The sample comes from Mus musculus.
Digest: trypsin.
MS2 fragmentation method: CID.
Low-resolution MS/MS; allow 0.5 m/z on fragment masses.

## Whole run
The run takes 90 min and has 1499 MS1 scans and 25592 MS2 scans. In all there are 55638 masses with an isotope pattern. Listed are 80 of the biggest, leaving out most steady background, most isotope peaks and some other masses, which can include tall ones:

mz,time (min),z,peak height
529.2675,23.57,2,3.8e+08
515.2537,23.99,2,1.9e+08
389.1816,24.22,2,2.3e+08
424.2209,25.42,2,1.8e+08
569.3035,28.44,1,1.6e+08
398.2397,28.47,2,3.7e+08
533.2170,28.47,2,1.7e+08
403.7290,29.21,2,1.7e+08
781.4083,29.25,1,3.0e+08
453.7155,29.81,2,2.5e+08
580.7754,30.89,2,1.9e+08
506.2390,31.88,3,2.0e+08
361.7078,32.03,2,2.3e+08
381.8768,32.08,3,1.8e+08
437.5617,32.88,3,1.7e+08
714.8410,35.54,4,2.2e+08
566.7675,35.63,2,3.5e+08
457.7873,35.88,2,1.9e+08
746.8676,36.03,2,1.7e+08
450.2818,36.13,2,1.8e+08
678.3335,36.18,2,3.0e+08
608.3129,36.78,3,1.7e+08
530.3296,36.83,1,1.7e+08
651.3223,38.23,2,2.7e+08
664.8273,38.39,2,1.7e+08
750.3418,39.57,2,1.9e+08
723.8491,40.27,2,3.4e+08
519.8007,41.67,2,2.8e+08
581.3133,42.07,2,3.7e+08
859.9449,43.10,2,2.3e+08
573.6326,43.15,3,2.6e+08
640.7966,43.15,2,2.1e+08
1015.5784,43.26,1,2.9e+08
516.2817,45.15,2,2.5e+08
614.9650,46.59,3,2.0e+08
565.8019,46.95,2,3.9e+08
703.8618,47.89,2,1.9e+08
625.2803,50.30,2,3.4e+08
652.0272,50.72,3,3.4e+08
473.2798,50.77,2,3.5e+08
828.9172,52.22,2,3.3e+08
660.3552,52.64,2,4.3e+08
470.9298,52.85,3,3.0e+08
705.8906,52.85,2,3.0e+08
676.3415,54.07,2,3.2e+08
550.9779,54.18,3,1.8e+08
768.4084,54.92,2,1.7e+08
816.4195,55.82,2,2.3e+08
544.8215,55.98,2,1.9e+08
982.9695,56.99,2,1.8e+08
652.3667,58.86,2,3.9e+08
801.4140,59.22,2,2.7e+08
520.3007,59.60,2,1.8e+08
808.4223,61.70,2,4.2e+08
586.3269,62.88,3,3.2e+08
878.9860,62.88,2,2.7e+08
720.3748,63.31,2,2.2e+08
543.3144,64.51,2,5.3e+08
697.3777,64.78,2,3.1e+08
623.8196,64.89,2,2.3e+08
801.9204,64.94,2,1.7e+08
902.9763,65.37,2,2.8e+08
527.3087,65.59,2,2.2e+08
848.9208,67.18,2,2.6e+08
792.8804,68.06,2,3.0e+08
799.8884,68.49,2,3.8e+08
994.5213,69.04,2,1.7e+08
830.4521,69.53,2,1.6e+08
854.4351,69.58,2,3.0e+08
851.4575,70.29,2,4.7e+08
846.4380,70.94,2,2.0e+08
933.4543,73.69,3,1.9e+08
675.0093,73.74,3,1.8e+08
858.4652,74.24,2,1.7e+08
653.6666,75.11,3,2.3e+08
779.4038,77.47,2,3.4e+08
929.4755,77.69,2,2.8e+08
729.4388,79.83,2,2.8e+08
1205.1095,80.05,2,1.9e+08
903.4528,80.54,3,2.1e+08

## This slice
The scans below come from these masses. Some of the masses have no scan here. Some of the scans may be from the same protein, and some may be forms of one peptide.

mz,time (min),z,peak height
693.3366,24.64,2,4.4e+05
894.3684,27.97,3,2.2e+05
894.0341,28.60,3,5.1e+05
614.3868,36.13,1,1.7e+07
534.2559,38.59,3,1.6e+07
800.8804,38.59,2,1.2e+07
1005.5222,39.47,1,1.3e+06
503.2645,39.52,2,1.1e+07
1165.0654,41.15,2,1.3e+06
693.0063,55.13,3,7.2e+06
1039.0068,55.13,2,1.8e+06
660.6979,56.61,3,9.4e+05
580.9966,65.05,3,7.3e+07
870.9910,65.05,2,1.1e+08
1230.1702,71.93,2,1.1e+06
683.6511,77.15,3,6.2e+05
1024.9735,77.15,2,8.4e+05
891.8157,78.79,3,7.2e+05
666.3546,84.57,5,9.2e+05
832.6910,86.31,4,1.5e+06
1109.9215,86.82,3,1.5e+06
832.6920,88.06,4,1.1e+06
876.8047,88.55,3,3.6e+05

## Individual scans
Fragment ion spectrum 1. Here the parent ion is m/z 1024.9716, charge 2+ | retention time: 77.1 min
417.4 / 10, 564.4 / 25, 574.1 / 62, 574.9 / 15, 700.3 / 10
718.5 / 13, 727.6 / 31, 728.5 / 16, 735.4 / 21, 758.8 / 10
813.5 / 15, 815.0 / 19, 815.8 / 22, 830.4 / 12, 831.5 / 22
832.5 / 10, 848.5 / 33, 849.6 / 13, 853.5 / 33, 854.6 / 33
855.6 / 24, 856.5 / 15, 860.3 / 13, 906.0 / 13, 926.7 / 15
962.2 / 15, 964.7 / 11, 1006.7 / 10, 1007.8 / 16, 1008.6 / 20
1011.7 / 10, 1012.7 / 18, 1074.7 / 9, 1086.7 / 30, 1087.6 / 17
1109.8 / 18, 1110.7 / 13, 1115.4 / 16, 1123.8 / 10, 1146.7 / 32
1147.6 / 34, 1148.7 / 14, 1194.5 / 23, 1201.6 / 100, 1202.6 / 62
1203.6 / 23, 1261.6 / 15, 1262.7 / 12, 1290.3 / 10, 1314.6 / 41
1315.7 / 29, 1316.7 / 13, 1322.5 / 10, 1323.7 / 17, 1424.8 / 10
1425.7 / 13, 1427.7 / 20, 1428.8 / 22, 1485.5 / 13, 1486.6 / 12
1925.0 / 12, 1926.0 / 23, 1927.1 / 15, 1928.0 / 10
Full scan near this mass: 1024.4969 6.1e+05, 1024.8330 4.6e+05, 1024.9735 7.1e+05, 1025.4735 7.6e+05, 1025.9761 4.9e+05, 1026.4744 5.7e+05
What each peak is:
1201.6 y9
1202.6 y9 isotope
1314.6 y10
848.5 b7
727.6 y5
1086.7 y8
1315.7 y10 isotope
564.4 y4
1194.5 b10
831.5 b7-NH3
1428.8 y11 isotope
735.4 b6
1427.7 y11
1087.6 y8 isotope
728.5 y5 isotope
860.3 y13²⁺
849.6 b7 isotope
830.4 b7-H2O
832.5 b7-NH3 isotope
1322.5 b11
417.4 y3
Candidate sequences:
1. SNEYQLIDC[Carbamidomethyl]AQYFLER [confident, 99%]
Protein: Guanine nucleotide-binding protein G(olf) subunit alpha (Gnal, Q8CGK7)

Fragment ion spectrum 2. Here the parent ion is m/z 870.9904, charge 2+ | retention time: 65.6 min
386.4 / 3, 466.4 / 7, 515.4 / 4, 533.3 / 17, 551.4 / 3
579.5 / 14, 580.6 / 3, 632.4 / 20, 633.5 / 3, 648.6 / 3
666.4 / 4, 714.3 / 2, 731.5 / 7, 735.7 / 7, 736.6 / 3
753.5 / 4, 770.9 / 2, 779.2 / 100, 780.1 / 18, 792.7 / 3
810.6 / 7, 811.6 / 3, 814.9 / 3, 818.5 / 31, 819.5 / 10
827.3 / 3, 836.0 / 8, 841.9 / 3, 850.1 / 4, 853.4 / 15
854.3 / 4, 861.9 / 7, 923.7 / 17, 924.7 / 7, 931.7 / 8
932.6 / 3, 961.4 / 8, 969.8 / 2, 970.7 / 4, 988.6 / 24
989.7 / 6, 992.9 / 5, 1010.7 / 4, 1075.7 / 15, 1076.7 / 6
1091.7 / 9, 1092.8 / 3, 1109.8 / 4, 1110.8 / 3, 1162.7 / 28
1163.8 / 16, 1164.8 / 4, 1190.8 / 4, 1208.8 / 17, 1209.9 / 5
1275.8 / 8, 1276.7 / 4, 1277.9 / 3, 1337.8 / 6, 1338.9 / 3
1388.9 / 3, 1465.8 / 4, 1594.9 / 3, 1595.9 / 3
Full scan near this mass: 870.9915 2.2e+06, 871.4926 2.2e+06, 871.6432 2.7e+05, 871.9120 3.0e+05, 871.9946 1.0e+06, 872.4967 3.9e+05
What each peak is:
779.2 y15²⁺
818.5 y7
1162.7 y11
988.6 y9
632.4 y5
533.3 y4
923.7 b10
1208.8 b13
1163.8 y11 isotope
1075.7 y10
579.5 b6
819.5 y7 isotope
1091.7 b12-H2O
931.7 y8
1275.8 y12
735.7 b8-H2O
810.6 b9
924.7 b10 isotope
466.4 b5
731.5 y6
1076.7 y10 isotope
989.7 y9 isotope
1337.8 b14
1209.9 b13 isotope
666.4 b7
753.5 b8
1109.8 b12
1010.7 b11
1465.8 b15
1190.8 b13-H2O
1276.7 y12 isotope
970.7 y9-H2O
515.4 y4-H2O
1338.9 b14 isotope
1092.8 b12-H2O isotope
1594.9 b16
792.7 b9-H2O
551.4 a6
633.5 y5 isotope
811.6 b9 isotope
1388.9 y13
932.6 y8 isotope
1595.9 b16 isotope
580.6 b6 isotope
648.6 b7-H2O
736.6 b8-H2O isotope
1110.8 b12 isotope
386.4 y3-H2O
Candidate sequences:
1. IAPALISSGISVVEQEK [confident, 99%]
Protein: Gamma-enolase (Eno2, P17183)

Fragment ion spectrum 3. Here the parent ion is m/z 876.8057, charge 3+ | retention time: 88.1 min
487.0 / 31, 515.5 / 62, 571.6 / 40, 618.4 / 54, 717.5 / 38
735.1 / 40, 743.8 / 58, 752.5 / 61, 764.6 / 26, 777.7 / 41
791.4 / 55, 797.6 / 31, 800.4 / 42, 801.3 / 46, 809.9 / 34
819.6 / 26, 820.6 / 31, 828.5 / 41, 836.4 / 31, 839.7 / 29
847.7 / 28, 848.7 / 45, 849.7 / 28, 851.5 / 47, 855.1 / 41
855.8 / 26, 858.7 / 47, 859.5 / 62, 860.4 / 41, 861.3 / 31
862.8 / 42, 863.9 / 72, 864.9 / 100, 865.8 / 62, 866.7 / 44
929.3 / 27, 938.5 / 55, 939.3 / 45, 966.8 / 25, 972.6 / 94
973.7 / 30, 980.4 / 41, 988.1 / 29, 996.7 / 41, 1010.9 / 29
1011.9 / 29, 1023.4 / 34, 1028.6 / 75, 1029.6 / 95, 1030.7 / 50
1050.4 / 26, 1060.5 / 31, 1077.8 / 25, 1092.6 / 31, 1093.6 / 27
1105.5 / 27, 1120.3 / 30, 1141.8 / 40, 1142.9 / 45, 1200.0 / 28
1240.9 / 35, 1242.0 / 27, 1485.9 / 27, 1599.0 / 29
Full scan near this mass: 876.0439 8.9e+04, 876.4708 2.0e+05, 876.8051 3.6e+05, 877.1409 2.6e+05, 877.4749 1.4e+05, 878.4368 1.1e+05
What each peak is:
1029.6 y11
972.6 y10
1028.6 b9
752.5 b7
743.8 b13²⁺ or y15²⁺
938.5 y18²⁺
618.4 y6
996.7 b19-H2O²⁺
828.5 b15²⁺
1141.8 b10
717.5 y7
487.0 y10²⁺
973.7 y10 isotope
1599.0 b14
1485.9 b13
819.6 b15-H2O²⁺
Candidate sequences:
1. AGYLYALLYLNTEIGPGTVGETAIK isolated at M+1 [probable, 90%]
Protein: LanC-like protein 2 (Lancl2, Q9JJK2)

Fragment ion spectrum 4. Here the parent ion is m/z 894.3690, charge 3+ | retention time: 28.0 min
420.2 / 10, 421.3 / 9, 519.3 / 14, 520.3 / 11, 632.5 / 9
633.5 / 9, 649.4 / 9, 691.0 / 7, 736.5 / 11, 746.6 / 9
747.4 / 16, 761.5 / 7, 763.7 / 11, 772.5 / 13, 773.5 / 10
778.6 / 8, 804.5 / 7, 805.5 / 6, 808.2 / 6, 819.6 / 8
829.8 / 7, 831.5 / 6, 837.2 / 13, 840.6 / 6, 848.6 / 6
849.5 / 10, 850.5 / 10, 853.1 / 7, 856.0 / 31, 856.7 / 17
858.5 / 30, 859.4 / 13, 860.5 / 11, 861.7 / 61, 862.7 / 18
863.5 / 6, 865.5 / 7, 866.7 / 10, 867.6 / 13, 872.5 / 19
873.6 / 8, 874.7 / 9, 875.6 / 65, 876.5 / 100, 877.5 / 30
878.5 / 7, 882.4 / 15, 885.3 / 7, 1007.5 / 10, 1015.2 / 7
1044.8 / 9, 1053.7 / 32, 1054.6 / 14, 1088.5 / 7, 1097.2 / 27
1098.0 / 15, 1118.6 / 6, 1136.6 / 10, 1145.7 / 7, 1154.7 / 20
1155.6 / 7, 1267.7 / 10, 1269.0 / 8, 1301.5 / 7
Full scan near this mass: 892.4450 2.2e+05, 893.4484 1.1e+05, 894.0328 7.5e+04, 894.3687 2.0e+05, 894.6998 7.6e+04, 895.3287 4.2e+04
What each peak is:
1053.7 y18²⁺
856.0 y23³⁺
1097.2 y19²⁺
1154.7 y20²⁺
519.3 y4
1007.5 y8
1267.7 b23²⁺
1136.6 y9
633.5 y10²⁺
691.0 y11²⁺
848.6 y14²⁺
Candidate sequences:
1. N[Deamidated]GSLDSPGKQDAEDEEDEEDEKDK isolated at M+1 [probable, 85%]
2. none of these [unlikely, 15%]
Protein: Nuclear migration protein nudC (Nudc, O35685)

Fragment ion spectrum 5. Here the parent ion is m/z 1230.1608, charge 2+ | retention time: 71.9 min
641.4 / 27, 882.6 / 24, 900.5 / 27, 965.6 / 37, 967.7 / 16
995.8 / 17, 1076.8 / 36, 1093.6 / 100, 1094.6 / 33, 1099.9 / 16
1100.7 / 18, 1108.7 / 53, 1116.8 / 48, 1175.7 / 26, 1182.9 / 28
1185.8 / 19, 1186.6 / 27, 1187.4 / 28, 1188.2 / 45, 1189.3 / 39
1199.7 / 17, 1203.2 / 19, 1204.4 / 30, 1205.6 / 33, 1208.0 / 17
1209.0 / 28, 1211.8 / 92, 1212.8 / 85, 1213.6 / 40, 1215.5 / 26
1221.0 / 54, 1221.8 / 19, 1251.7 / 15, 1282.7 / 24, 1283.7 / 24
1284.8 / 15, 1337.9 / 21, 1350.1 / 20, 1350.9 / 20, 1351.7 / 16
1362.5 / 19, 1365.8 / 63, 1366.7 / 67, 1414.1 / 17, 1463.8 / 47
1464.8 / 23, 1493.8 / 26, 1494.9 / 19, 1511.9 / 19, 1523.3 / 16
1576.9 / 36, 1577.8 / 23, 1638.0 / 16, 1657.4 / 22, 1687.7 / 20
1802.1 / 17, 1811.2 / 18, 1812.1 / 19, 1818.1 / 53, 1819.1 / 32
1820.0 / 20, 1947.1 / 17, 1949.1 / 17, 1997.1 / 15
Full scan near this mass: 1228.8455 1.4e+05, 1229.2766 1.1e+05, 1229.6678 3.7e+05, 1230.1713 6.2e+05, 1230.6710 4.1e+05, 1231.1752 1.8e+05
What each peak is:
1093.6 y10
1366.7 b11 isotope
1365.8 b11
1221.0 precursor-H2O²⁺
1818.1 y16
1108.7 b9
1116.8 y19²⁺
1463.8 y13
965.6 y9
1576.9 y14
1205.6 y11-NH3
1094.6 y10 isotope
1819.1 y16 isotope
641.4 b5
1493.8 b12
882.6 b7
1464.8 y13 isotope
1577.8 y14 isotope
1350.9 y12
1494.9 b12 isotope
1947.1 y17
995.8 b8
1638.0 b14
1351.7 y12 isotope
967.7 a8
Candidate sequences:
1. LLREELQLLQEQGSYVGEVVR isolated at M+1 [likely, 70%]
2. LLREELQLLQ[Deamidated]EQGSYVGEVVR [unlikely, 15%]
3. none of these [unlikely, 15%]
Protein: 26S proteasome regulatory subunit 8 (Psmc5, P62196)

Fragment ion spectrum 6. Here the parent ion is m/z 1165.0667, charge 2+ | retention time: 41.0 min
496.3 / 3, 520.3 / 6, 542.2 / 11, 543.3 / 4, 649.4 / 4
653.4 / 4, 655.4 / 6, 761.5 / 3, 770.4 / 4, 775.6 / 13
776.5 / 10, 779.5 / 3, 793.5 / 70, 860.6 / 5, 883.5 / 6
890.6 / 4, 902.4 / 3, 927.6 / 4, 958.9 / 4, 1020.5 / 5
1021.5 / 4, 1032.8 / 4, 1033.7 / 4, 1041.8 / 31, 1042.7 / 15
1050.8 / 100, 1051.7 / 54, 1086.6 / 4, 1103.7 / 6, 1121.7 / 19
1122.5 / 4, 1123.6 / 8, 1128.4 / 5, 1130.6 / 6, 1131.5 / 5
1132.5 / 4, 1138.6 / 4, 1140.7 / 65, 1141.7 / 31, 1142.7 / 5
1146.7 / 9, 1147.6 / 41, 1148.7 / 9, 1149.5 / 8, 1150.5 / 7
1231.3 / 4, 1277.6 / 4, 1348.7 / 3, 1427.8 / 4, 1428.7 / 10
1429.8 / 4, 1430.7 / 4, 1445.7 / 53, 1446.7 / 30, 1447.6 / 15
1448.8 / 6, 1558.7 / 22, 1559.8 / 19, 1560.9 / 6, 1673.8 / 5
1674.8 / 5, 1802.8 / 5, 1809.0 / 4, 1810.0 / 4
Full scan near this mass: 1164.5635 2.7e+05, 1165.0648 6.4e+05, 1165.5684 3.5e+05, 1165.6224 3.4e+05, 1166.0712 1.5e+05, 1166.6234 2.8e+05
What each peak is:
1050.8 y19²⁺
1445.7 y13
1446.7 y13 isotope
1558.7 y14
1559.8 y14 isotope
1428.7 y13-NH3
883.5 b8
655.4 b6
520.3 y5
1674.8 y15 isotope
1673.8 y15
1802.8 y16
1020.5 y9
1427.8 y13-H2O
1810.0 b16 isotope
1429.8 y13-NH3 isotope
1277.6 y11
649.4 y6
1021.5 y9 isotope
1033.7 b10-H2O
1809.0 b16
770.4 b7
1348.7 y12
Candidate sequences:
1. VEPSLEDLPAKENQEETGNTK isolated at M+1 [confident, 99%]
Protein: Ermin (Ermn, Q5EBJ4)

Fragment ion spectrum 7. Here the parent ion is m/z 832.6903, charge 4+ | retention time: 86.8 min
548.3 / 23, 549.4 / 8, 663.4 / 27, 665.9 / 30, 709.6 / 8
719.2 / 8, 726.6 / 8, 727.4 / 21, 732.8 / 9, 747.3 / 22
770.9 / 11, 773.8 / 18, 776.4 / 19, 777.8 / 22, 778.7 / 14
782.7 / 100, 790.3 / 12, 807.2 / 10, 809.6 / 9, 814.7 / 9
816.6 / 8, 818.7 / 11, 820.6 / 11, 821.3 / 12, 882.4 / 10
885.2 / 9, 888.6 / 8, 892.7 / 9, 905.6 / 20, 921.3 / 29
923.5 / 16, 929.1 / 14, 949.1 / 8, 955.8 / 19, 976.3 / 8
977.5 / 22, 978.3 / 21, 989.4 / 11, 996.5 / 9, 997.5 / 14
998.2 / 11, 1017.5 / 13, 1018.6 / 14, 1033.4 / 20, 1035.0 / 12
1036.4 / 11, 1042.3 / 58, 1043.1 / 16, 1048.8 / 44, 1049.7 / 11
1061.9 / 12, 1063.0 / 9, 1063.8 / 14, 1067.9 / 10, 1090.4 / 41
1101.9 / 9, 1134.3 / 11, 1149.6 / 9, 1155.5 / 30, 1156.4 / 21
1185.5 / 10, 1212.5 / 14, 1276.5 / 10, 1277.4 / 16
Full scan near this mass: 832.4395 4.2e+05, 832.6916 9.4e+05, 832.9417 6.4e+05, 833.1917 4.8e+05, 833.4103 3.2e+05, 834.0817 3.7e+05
What each peak is:
1048.8 y29³⁺
1090.4 b21²⁺
1155.5 b22²⁺
663.4 y6
548.3 y5
905.6 y8 or b10-H2O
776.4 y7
1212.5 b23²⁺
1018.6 y9
1149.6 y10
976.3 b19²⁺
549.4 y5 isotope
Candidate sequences:
1. IAPALISSGISVVEQEKLDN[Deamidated]LMLELDGTENK [unlikely, 35%]
2. IAPALISSGISVVEQEKLDNLMLELDGTENK isolated at M+1 [unlikely, 20%]
3. IAPALISSGISVVEQ[Deamidated]EKLDNLMLELDGTENK [unlikely, 20%]
4. none of these [unlikely, 25%]
Protein: Gamma-enolase (Eno2, P17183), if the peptide is right

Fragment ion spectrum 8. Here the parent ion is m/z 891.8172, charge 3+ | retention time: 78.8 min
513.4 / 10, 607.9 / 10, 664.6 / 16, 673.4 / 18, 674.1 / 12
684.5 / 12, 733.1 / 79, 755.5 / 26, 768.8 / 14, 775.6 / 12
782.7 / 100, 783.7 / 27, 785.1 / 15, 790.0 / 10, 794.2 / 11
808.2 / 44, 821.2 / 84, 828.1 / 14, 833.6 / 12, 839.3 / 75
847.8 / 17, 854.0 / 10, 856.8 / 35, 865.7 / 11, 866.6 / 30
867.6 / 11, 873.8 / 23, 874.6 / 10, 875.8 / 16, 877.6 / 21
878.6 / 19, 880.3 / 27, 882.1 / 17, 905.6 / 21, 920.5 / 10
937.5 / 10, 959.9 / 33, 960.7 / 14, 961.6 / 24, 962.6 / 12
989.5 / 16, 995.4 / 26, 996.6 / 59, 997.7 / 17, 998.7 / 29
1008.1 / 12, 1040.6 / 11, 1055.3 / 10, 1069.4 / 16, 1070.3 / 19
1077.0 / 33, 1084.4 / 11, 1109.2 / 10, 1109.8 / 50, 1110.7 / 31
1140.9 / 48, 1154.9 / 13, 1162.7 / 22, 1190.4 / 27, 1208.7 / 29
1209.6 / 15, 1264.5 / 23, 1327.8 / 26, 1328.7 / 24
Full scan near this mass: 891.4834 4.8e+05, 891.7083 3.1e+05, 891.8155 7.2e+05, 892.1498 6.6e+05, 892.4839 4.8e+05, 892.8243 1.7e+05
What each peak is:
782.7 b14²⁺
821.2 y21³⁺
733.1 b13²⁺
839.3 b15²⁺
996.6 y8
1109.8 y9
1140.9 b20²⁺
808.2 y14²⁺
856.8 y15²⁺
959.9 b17²⁺
1077.0 b19²⁺
1110.7 y9 isotope
1208.7 y10
1190.4 b21²⁺
755.5 y6
1327.8 b12
995.4 b18²⁺
961.6 b8
1328.7 b12 isotope
673.4 y11²⁺
997.7 y8 isotope
664.6 b12²⁺
989.5 y18²⁺
1069.4 y19²⁺
1209.6 y10 isotope
962.6 b8 isotope
684.5 y5
833.6 b6
1040.6 b9-H2O
607.9 b11²⁺
Candidate sequences:
1. LVHWC[Carbamidomethyl]HGAPGVIHVLLQAYQVFK isolated at M+1 [probable, 85%]
2. LVHWC[Carbamidomethyl]HGAPGVIHVLLQ[Deamidated]AYQVFK [unlikely, 15%]
Protein: LanC-like protein 2 (Lancl2, Q9JJK2)

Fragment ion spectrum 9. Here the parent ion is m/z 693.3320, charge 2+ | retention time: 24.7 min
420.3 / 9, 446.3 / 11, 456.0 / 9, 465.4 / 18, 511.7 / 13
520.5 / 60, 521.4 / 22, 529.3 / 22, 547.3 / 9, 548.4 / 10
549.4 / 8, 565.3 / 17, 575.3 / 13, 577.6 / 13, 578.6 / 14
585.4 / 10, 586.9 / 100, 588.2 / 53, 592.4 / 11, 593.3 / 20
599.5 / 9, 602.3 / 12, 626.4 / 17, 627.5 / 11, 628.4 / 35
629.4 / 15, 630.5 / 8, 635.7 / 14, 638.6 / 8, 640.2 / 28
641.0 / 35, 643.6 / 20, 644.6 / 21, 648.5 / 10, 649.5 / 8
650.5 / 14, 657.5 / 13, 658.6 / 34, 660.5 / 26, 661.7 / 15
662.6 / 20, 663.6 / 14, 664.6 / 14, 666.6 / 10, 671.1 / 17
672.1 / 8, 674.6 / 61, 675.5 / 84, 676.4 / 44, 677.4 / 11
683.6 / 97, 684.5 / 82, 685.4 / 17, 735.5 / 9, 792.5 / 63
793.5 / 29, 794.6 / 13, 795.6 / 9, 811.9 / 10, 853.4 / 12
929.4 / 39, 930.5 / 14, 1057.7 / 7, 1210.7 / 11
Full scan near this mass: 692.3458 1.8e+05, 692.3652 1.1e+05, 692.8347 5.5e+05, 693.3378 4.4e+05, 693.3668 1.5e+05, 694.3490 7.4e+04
What each peak is:
586.9 y10²⁺
683.6 precursor-H2O²⁺
792.5 y7
929.4 y8
793.5 y7 isotope
529.3 y9²⁺
593.3 b5
465.4 y8²⁺
565.3 a5
930.5 y8 isotope
650.5 b6
575.3 y5 or b5-H2O
1210.7 b11
446.3 y4
735.5 y6
1057.7 y9
Candidate sequences:
1. VIDQHGC[Carbamidomethyl]ESIAR isolated at M+1 [confident, 99%]
Protein: RILP-like protein 1 (Rilpl1, Q9JJC6)

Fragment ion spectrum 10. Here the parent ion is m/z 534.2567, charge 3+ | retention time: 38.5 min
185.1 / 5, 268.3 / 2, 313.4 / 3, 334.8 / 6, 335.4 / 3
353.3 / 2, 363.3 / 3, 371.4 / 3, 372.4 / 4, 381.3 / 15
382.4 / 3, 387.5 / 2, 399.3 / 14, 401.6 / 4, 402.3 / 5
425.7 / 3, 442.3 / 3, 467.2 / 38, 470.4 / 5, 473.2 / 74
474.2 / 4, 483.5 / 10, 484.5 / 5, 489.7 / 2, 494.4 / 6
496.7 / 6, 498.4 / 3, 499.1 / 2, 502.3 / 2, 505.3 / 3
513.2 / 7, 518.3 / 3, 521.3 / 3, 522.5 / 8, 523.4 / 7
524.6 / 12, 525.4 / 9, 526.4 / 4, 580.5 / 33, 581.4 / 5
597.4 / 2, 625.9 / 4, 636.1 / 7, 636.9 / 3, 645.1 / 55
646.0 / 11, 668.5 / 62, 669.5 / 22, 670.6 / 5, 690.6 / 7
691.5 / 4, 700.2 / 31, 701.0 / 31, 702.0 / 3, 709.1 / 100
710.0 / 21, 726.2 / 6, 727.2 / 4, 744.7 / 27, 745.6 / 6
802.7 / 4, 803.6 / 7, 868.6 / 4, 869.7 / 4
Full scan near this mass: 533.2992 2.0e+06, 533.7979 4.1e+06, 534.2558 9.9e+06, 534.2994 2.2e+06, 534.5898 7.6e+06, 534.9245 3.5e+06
What each peak is:
709.1 y12²⁺
473.2 y12³⁺
580.5 y10²⁺
744.7 y13²⁺ or y6
381.3 y3-H2O
399.3 y3
522.5 y9²⁺
494.4 y8²⁺
185.1 b2
442.3 b4
313.4 b3
382.4 y3-H2O isotope
498.4 y4
Candidate sequences:
1. LAQEN[Deamidated]GWGVM[Oxidation]VSHR [probable, 90%]
Protein: Gamma-enolase (Eno2, P17183)

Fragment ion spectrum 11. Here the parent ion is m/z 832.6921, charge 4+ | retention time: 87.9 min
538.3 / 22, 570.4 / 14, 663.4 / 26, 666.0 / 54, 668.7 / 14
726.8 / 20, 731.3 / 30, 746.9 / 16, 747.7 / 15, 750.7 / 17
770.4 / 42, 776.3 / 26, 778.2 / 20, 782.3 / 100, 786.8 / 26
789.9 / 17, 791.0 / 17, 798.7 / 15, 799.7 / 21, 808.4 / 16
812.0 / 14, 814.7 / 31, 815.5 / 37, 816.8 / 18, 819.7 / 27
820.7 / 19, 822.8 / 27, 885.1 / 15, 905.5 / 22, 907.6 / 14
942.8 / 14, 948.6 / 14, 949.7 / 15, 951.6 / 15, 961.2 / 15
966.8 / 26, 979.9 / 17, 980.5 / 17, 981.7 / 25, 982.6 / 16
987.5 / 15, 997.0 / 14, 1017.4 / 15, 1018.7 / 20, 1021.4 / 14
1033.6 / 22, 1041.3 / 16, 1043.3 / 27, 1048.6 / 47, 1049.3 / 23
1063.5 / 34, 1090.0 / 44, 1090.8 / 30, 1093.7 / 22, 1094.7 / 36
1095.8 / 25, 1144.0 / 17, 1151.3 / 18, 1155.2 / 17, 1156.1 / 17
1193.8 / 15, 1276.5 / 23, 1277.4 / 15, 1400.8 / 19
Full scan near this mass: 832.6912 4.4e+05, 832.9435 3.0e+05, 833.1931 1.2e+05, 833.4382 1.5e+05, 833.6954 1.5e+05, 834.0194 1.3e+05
What each peak is:
1048.6 y29³⁺
1090.0 b21²⁺
663.4 y6
776.3 y7
1276.5 b24²⁺
905.5 y8
1155.2 b22²⁺
Candidate sequences:
1. IAPALISSGISVVEQEKLDNLMLELDGTENK isolated at M+1 [possible, 40%]
2. IAPALISSGISVVEQEKLDN[Deamidated]LMLELDGTENK [unlikely, 5%]
3. none of these [possible, 55%]
Protein: Gamma-enolase (Eno2, P17183), if the peptide is right

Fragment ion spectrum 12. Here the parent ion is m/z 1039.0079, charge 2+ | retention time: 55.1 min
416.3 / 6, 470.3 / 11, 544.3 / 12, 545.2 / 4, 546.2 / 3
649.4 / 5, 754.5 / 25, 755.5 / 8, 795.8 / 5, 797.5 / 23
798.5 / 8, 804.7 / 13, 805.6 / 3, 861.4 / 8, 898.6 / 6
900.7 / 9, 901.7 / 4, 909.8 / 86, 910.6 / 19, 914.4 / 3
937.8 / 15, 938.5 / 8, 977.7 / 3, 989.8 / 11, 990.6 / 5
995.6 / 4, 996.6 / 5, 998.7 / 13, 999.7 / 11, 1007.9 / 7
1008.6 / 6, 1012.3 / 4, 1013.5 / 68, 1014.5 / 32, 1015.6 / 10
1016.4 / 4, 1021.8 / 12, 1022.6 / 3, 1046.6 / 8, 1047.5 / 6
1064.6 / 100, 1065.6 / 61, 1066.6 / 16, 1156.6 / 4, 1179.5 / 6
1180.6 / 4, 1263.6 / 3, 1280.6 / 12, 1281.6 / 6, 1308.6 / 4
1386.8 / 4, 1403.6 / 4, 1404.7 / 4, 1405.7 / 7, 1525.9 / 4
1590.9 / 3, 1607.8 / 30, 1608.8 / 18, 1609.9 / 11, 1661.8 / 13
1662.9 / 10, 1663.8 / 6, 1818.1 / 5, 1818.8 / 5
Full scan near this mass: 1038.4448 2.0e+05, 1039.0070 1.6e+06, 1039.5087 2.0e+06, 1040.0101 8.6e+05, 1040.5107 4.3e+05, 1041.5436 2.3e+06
What each peak is:
1064.6 y10
909.8 y17²⁺
1013.5 b9
1065.6 y10 isotope
1014.5 b9 isotope
1607.8 y15
797.5 y7
1608.8 y15 isotope
1661.8 b15
804.7 y15²⁺
1280.6 b12
989.8 y18²⁺
470.3 b4
1662.9 b15 isotope
900.7 y17-H2O²⁺
798.5 y7 isotope
861.4 y16²⁺
1046.6 y10-H2O
898.6 b8
1179.5 y11
1281.6 b12 isotope
416.3 y4
1818.1 y17
1180.6 y11 isotope
1308.6 y12
995.6 b9-H2O
1590.9 y15-NH3
Candidate sequences:
1. VC[Carbamidomethyl]PLPTTEDPGLPFHPN[Deamidated]GK [probable, 95%]
Protein: LanC-like protein 2 (Lancl2, Q9JJK2)

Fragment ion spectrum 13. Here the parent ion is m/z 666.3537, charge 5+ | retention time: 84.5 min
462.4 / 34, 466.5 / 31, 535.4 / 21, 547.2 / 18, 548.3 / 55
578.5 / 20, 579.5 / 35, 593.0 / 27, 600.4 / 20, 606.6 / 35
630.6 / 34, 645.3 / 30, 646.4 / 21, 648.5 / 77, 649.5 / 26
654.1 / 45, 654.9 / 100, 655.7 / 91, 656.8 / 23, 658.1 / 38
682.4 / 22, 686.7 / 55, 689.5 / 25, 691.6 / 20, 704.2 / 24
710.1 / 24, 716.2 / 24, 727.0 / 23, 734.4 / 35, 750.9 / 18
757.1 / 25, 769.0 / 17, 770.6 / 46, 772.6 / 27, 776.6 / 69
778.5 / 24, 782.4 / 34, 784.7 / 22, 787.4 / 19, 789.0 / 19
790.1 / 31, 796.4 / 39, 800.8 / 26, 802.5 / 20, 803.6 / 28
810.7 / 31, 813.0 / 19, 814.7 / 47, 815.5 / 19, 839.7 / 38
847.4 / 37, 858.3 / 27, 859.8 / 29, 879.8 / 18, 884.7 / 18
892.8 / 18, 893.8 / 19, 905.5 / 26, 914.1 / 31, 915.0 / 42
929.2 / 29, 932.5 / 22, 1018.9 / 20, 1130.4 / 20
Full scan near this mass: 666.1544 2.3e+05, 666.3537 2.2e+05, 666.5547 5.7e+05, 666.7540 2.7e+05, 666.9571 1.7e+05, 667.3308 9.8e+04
What each peak is:
776.6 y7
548.3 y5
579.5 b6
466.5 b5
810.7 b9
905.5 y8
Candidate sequences:
1. IAPALISSGISVVEQEKLDNLMLELDGTENK isolated at M+1 [possible, 55%]
2. IAPALISSGISVVEQEKLDN[Deamidated]LMLELDGTENK [unlikely, 10%]
3. none of these [unlikely, 35%]
Protein: Gamma-enolase (Eno2, P17183), if the peptide is right

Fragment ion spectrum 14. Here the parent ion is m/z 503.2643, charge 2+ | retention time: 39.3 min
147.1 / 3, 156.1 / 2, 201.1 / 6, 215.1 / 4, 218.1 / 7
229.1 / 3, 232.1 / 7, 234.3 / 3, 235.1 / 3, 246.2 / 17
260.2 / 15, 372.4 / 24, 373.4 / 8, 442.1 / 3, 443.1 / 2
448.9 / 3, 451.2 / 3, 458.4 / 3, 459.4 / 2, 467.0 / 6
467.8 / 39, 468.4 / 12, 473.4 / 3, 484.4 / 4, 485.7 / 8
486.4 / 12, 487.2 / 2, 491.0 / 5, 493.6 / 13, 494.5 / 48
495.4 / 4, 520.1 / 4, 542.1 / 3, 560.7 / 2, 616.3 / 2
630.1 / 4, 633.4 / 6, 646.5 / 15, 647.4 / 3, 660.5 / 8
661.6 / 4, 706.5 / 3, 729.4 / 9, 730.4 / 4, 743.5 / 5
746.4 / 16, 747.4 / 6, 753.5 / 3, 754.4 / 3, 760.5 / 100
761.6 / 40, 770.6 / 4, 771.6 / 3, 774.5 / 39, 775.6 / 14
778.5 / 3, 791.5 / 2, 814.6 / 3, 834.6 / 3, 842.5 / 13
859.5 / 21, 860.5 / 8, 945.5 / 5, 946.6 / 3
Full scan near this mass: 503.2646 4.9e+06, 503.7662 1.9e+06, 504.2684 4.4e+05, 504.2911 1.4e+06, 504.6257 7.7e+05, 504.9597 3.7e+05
What each peak is:
760.5 y6
494.5 precursor-H2O²⁺
761.6 y6 isotope
467.8 y7²⁺
859.5 b7
246.2 b2
746.4 b6
260.2 y2
646.5 y5
842.5 b7-NH3
486.4 y4
729.4 b6-NH3
860.5 b7 isotope
747.4 b6 isotope
633.4 b5
743.5 y6-NH3
730.4 b6-NH3 isotope
647.4 y5 isotope
147.1 y1
487.2 y4 isotope
616.3 b5-NH3
Candidate sequences:
1. AC[Propionamide]NC[Carbamidomethyl]LLLK [probable, 90%]
Protein: Gamma-enolase (Eno2, P17183) (or a close relative)

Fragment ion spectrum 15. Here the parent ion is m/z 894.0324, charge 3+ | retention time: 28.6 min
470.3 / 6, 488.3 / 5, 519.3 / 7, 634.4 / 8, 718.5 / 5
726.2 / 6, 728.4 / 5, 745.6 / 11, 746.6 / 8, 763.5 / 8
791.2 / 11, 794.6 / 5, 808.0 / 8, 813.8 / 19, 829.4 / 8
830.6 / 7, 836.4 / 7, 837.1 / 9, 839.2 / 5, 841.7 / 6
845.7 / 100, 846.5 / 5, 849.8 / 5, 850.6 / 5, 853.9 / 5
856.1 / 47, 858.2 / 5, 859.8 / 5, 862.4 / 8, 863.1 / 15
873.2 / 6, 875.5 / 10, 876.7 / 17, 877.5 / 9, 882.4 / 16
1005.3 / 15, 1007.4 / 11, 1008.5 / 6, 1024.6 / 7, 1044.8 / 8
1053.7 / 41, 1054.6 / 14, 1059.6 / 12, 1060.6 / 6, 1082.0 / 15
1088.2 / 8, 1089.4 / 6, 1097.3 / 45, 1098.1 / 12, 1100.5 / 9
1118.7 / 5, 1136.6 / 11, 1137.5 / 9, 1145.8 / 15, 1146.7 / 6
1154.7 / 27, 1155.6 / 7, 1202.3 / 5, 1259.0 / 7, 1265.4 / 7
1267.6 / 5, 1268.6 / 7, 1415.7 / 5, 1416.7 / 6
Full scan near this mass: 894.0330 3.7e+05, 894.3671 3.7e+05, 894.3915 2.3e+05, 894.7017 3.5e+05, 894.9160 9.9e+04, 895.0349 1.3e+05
What each peak is:
845.7 b23³⁺
856.1 y23³⁺
1097.3 y19²⁺
1053.7 y18²⁺
1154.7 y20²⁺
1145.8 b21²⁺ or y20-H2O²⁺
1005.3 y17²⁺
1136.6 y9
791.2 y13²⁺
1007.4 y8
875.5 y7-NH3
1137.5 y9 isotope
1100.5 b11
763.5 y6
808.0 y21³⁺
634.4 y5
519.3 y4
1008.5 y8 isotope
470.3 b5-H2O
1267.6 b23²⁺
1415.7 b14
488.3 b5
Candidate sequences:
1. N[Deamidated]GSLDSPGKQDAEDEEDEEDEKDK [possible, 60%]
2. NGSLDSPGKQ[Deamidated]DAEDEEDEEDEKDK [unlikely, 15%]
3. none of these [unlikely, 25%]
Protein: Nuclear migration protein nudC (Nudc, O35685), if the peptide is right

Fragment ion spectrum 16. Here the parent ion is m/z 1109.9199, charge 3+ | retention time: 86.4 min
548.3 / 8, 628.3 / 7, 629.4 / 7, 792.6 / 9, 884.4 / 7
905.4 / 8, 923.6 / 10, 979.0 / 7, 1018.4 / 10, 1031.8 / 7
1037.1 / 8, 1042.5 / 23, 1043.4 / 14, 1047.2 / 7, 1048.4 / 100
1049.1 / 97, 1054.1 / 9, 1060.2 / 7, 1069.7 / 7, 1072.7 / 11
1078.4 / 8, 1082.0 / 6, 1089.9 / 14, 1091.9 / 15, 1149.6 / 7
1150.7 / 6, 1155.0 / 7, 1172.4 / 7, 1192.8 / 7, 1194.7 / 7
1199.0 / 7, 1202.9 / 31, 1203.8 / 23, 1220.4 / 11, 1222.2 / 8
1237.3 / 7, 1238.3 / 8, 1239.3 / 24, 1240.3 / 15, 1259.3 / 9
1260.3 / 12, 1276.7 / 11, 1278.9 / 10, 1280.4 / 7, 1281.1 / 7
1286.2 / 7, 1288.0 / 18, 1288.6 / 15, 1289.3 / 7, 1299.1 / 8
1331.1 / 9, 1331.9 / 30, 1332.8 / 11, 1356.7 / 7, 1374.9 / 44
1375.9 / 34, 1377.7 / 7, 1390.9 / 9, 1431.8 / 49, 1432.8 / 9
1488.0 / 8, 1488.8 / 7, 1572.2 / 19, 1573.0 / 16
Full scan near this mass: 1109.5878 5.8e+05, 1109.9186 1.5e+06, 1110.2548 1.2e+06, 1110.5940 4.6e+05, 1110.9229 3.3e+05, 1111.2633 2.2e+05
What each peak is:
1431.8 y26²⁺
1374.9 y25²⁺
1202.9 y21²⁺
1331.9 y24²⁺
1572.2 y29²⁺
1288.0 y23²⁺
1089.9 b21²⁺
1276.7 b24²⁺
923.6 b10
1018.4 y9
1390.9 b26²⁺
792.6 b9-H2O
548.3 y5
905.4 y8
1149.6 y10
1377.7 y12
1150.7 y10 isotope
Candidate sequences:
1. IAPALISSGISVVEQEKLDN[Deamidated]LMLELDGTENK [likely, 75%]
2. IAPALISSGISVVEQEKLDNLMLELDGTENK isolated at M+1 [unlikely, 10%]
3. IAPALISSGISVVEQ[Deamidated]EKLDNLMLELDGTENK [unlikely, 5%]
Protein: Gamma-enolase (Eno2, P17183)

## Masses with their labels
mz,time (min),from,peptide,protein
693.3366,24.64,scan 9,VIDQHGC[Carbamidomethyl]ESIAR isolated at M+1,Rilpl1
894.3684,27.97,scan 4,N[Deamidated]GSLDSPGKQDAEDEEDEEDEKDK isolated at M+1,Nudc
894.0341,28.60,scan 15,N[Deamidated]GSLDSPGKQDAEDEEDEEDEKDK (uncertain),"Nudc, if the peptide is right"
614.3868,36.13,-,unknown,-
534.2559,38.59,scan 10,LAQEN[Deamidated]GWGVM[Oxidation]VSHR,Eno2
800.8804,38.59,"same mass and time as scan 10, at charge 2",LAQEN[Deamidated]GWGVM[Oxidation]VSHR,Eno2
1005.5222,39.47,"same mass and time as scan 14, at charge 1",AC[Propionamide]NC[Carbamidomethyl]LLLK,Eno2 (or a close relative)
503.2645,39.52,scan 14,AC[Propionamide]NC[Carbamidomethyl]LLLK,Eno2 (or a close relative)
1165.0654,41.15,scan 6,VEPSLEDLPAKENQEETGNTK isolated at M+1,Ermn
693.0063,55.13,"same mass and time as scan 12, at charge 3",VC[Carbamidomethyl]PLPTTEDPGLPFHPN[Deamidated]GK,Lancl2
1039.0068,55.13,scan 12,VC[Carbamidomethyl]PLPTTEDPGLPFHPN[Deamidated]GK,Lancl2
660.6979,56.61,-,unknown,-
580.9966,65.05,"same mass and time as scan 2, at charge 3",IAPALISSGISVVEQEK,Eno2
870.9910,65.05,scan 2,IAPALISSGISVVEQEK,Eno2
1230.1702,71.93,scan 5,LLREELQLLQEQGSYVGEVVR isolated at M+1 (uncertain),Psmc5
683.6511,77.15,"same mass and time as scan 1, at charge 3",SNEYQLIDC[Carbamidomethyl]AQYFLER,Gnal
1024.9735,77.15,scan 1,SNEYQLIDC[Carbamidomethyl]AQYFLER,Gnal
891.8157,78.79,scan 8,LVHWC[Carbamidomethyl]HGAPGVIHVLLQAYQVFK isolated at M+1,Lancl2
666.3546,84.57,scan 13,IAPALISSGISVVEQEKLDNLMLELDGTENK isolated at M+1 (uncertain),"Eno2, if the peptide is right"
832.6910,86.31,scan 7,IAPALISSGISVVEQEKLDN[Deamidated]LMLELDGTENK (only a guess),"Eno2, if the peptide is right"
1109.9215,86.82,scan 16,IAPALISSGISVVEQEKLDN[Deamidated]LMLELDGTENK (modification uncertain),Eno2
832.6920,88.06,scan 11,IAPALISSGISVVEQEKLDNLMLELDGTENK isolated at M+1 (only a guess),"Eno2, if the peptide is right"
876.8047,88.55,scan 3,AGYLYALLYLNTEIGPGTVGETAIK isolated at M+1,Lancl2

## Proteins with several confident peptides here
- Scans 2, 10, 14 and 16: 4 peptides of Gamma-enolase (Eno2, P17183). These scans cover residues 73-103, 336-343 and 359-372 of its 434 residues. 1 of the peptides could also come from a close relative. Scans 7, 11 and 13 may belong here too.
- Scans 3, 8 and 12: 3 peptides of LanC-like protein 2 (Lancl2, Q9JJK2). These scans cover residues 50-68, 201-225 and 317-339 of its 450 residues.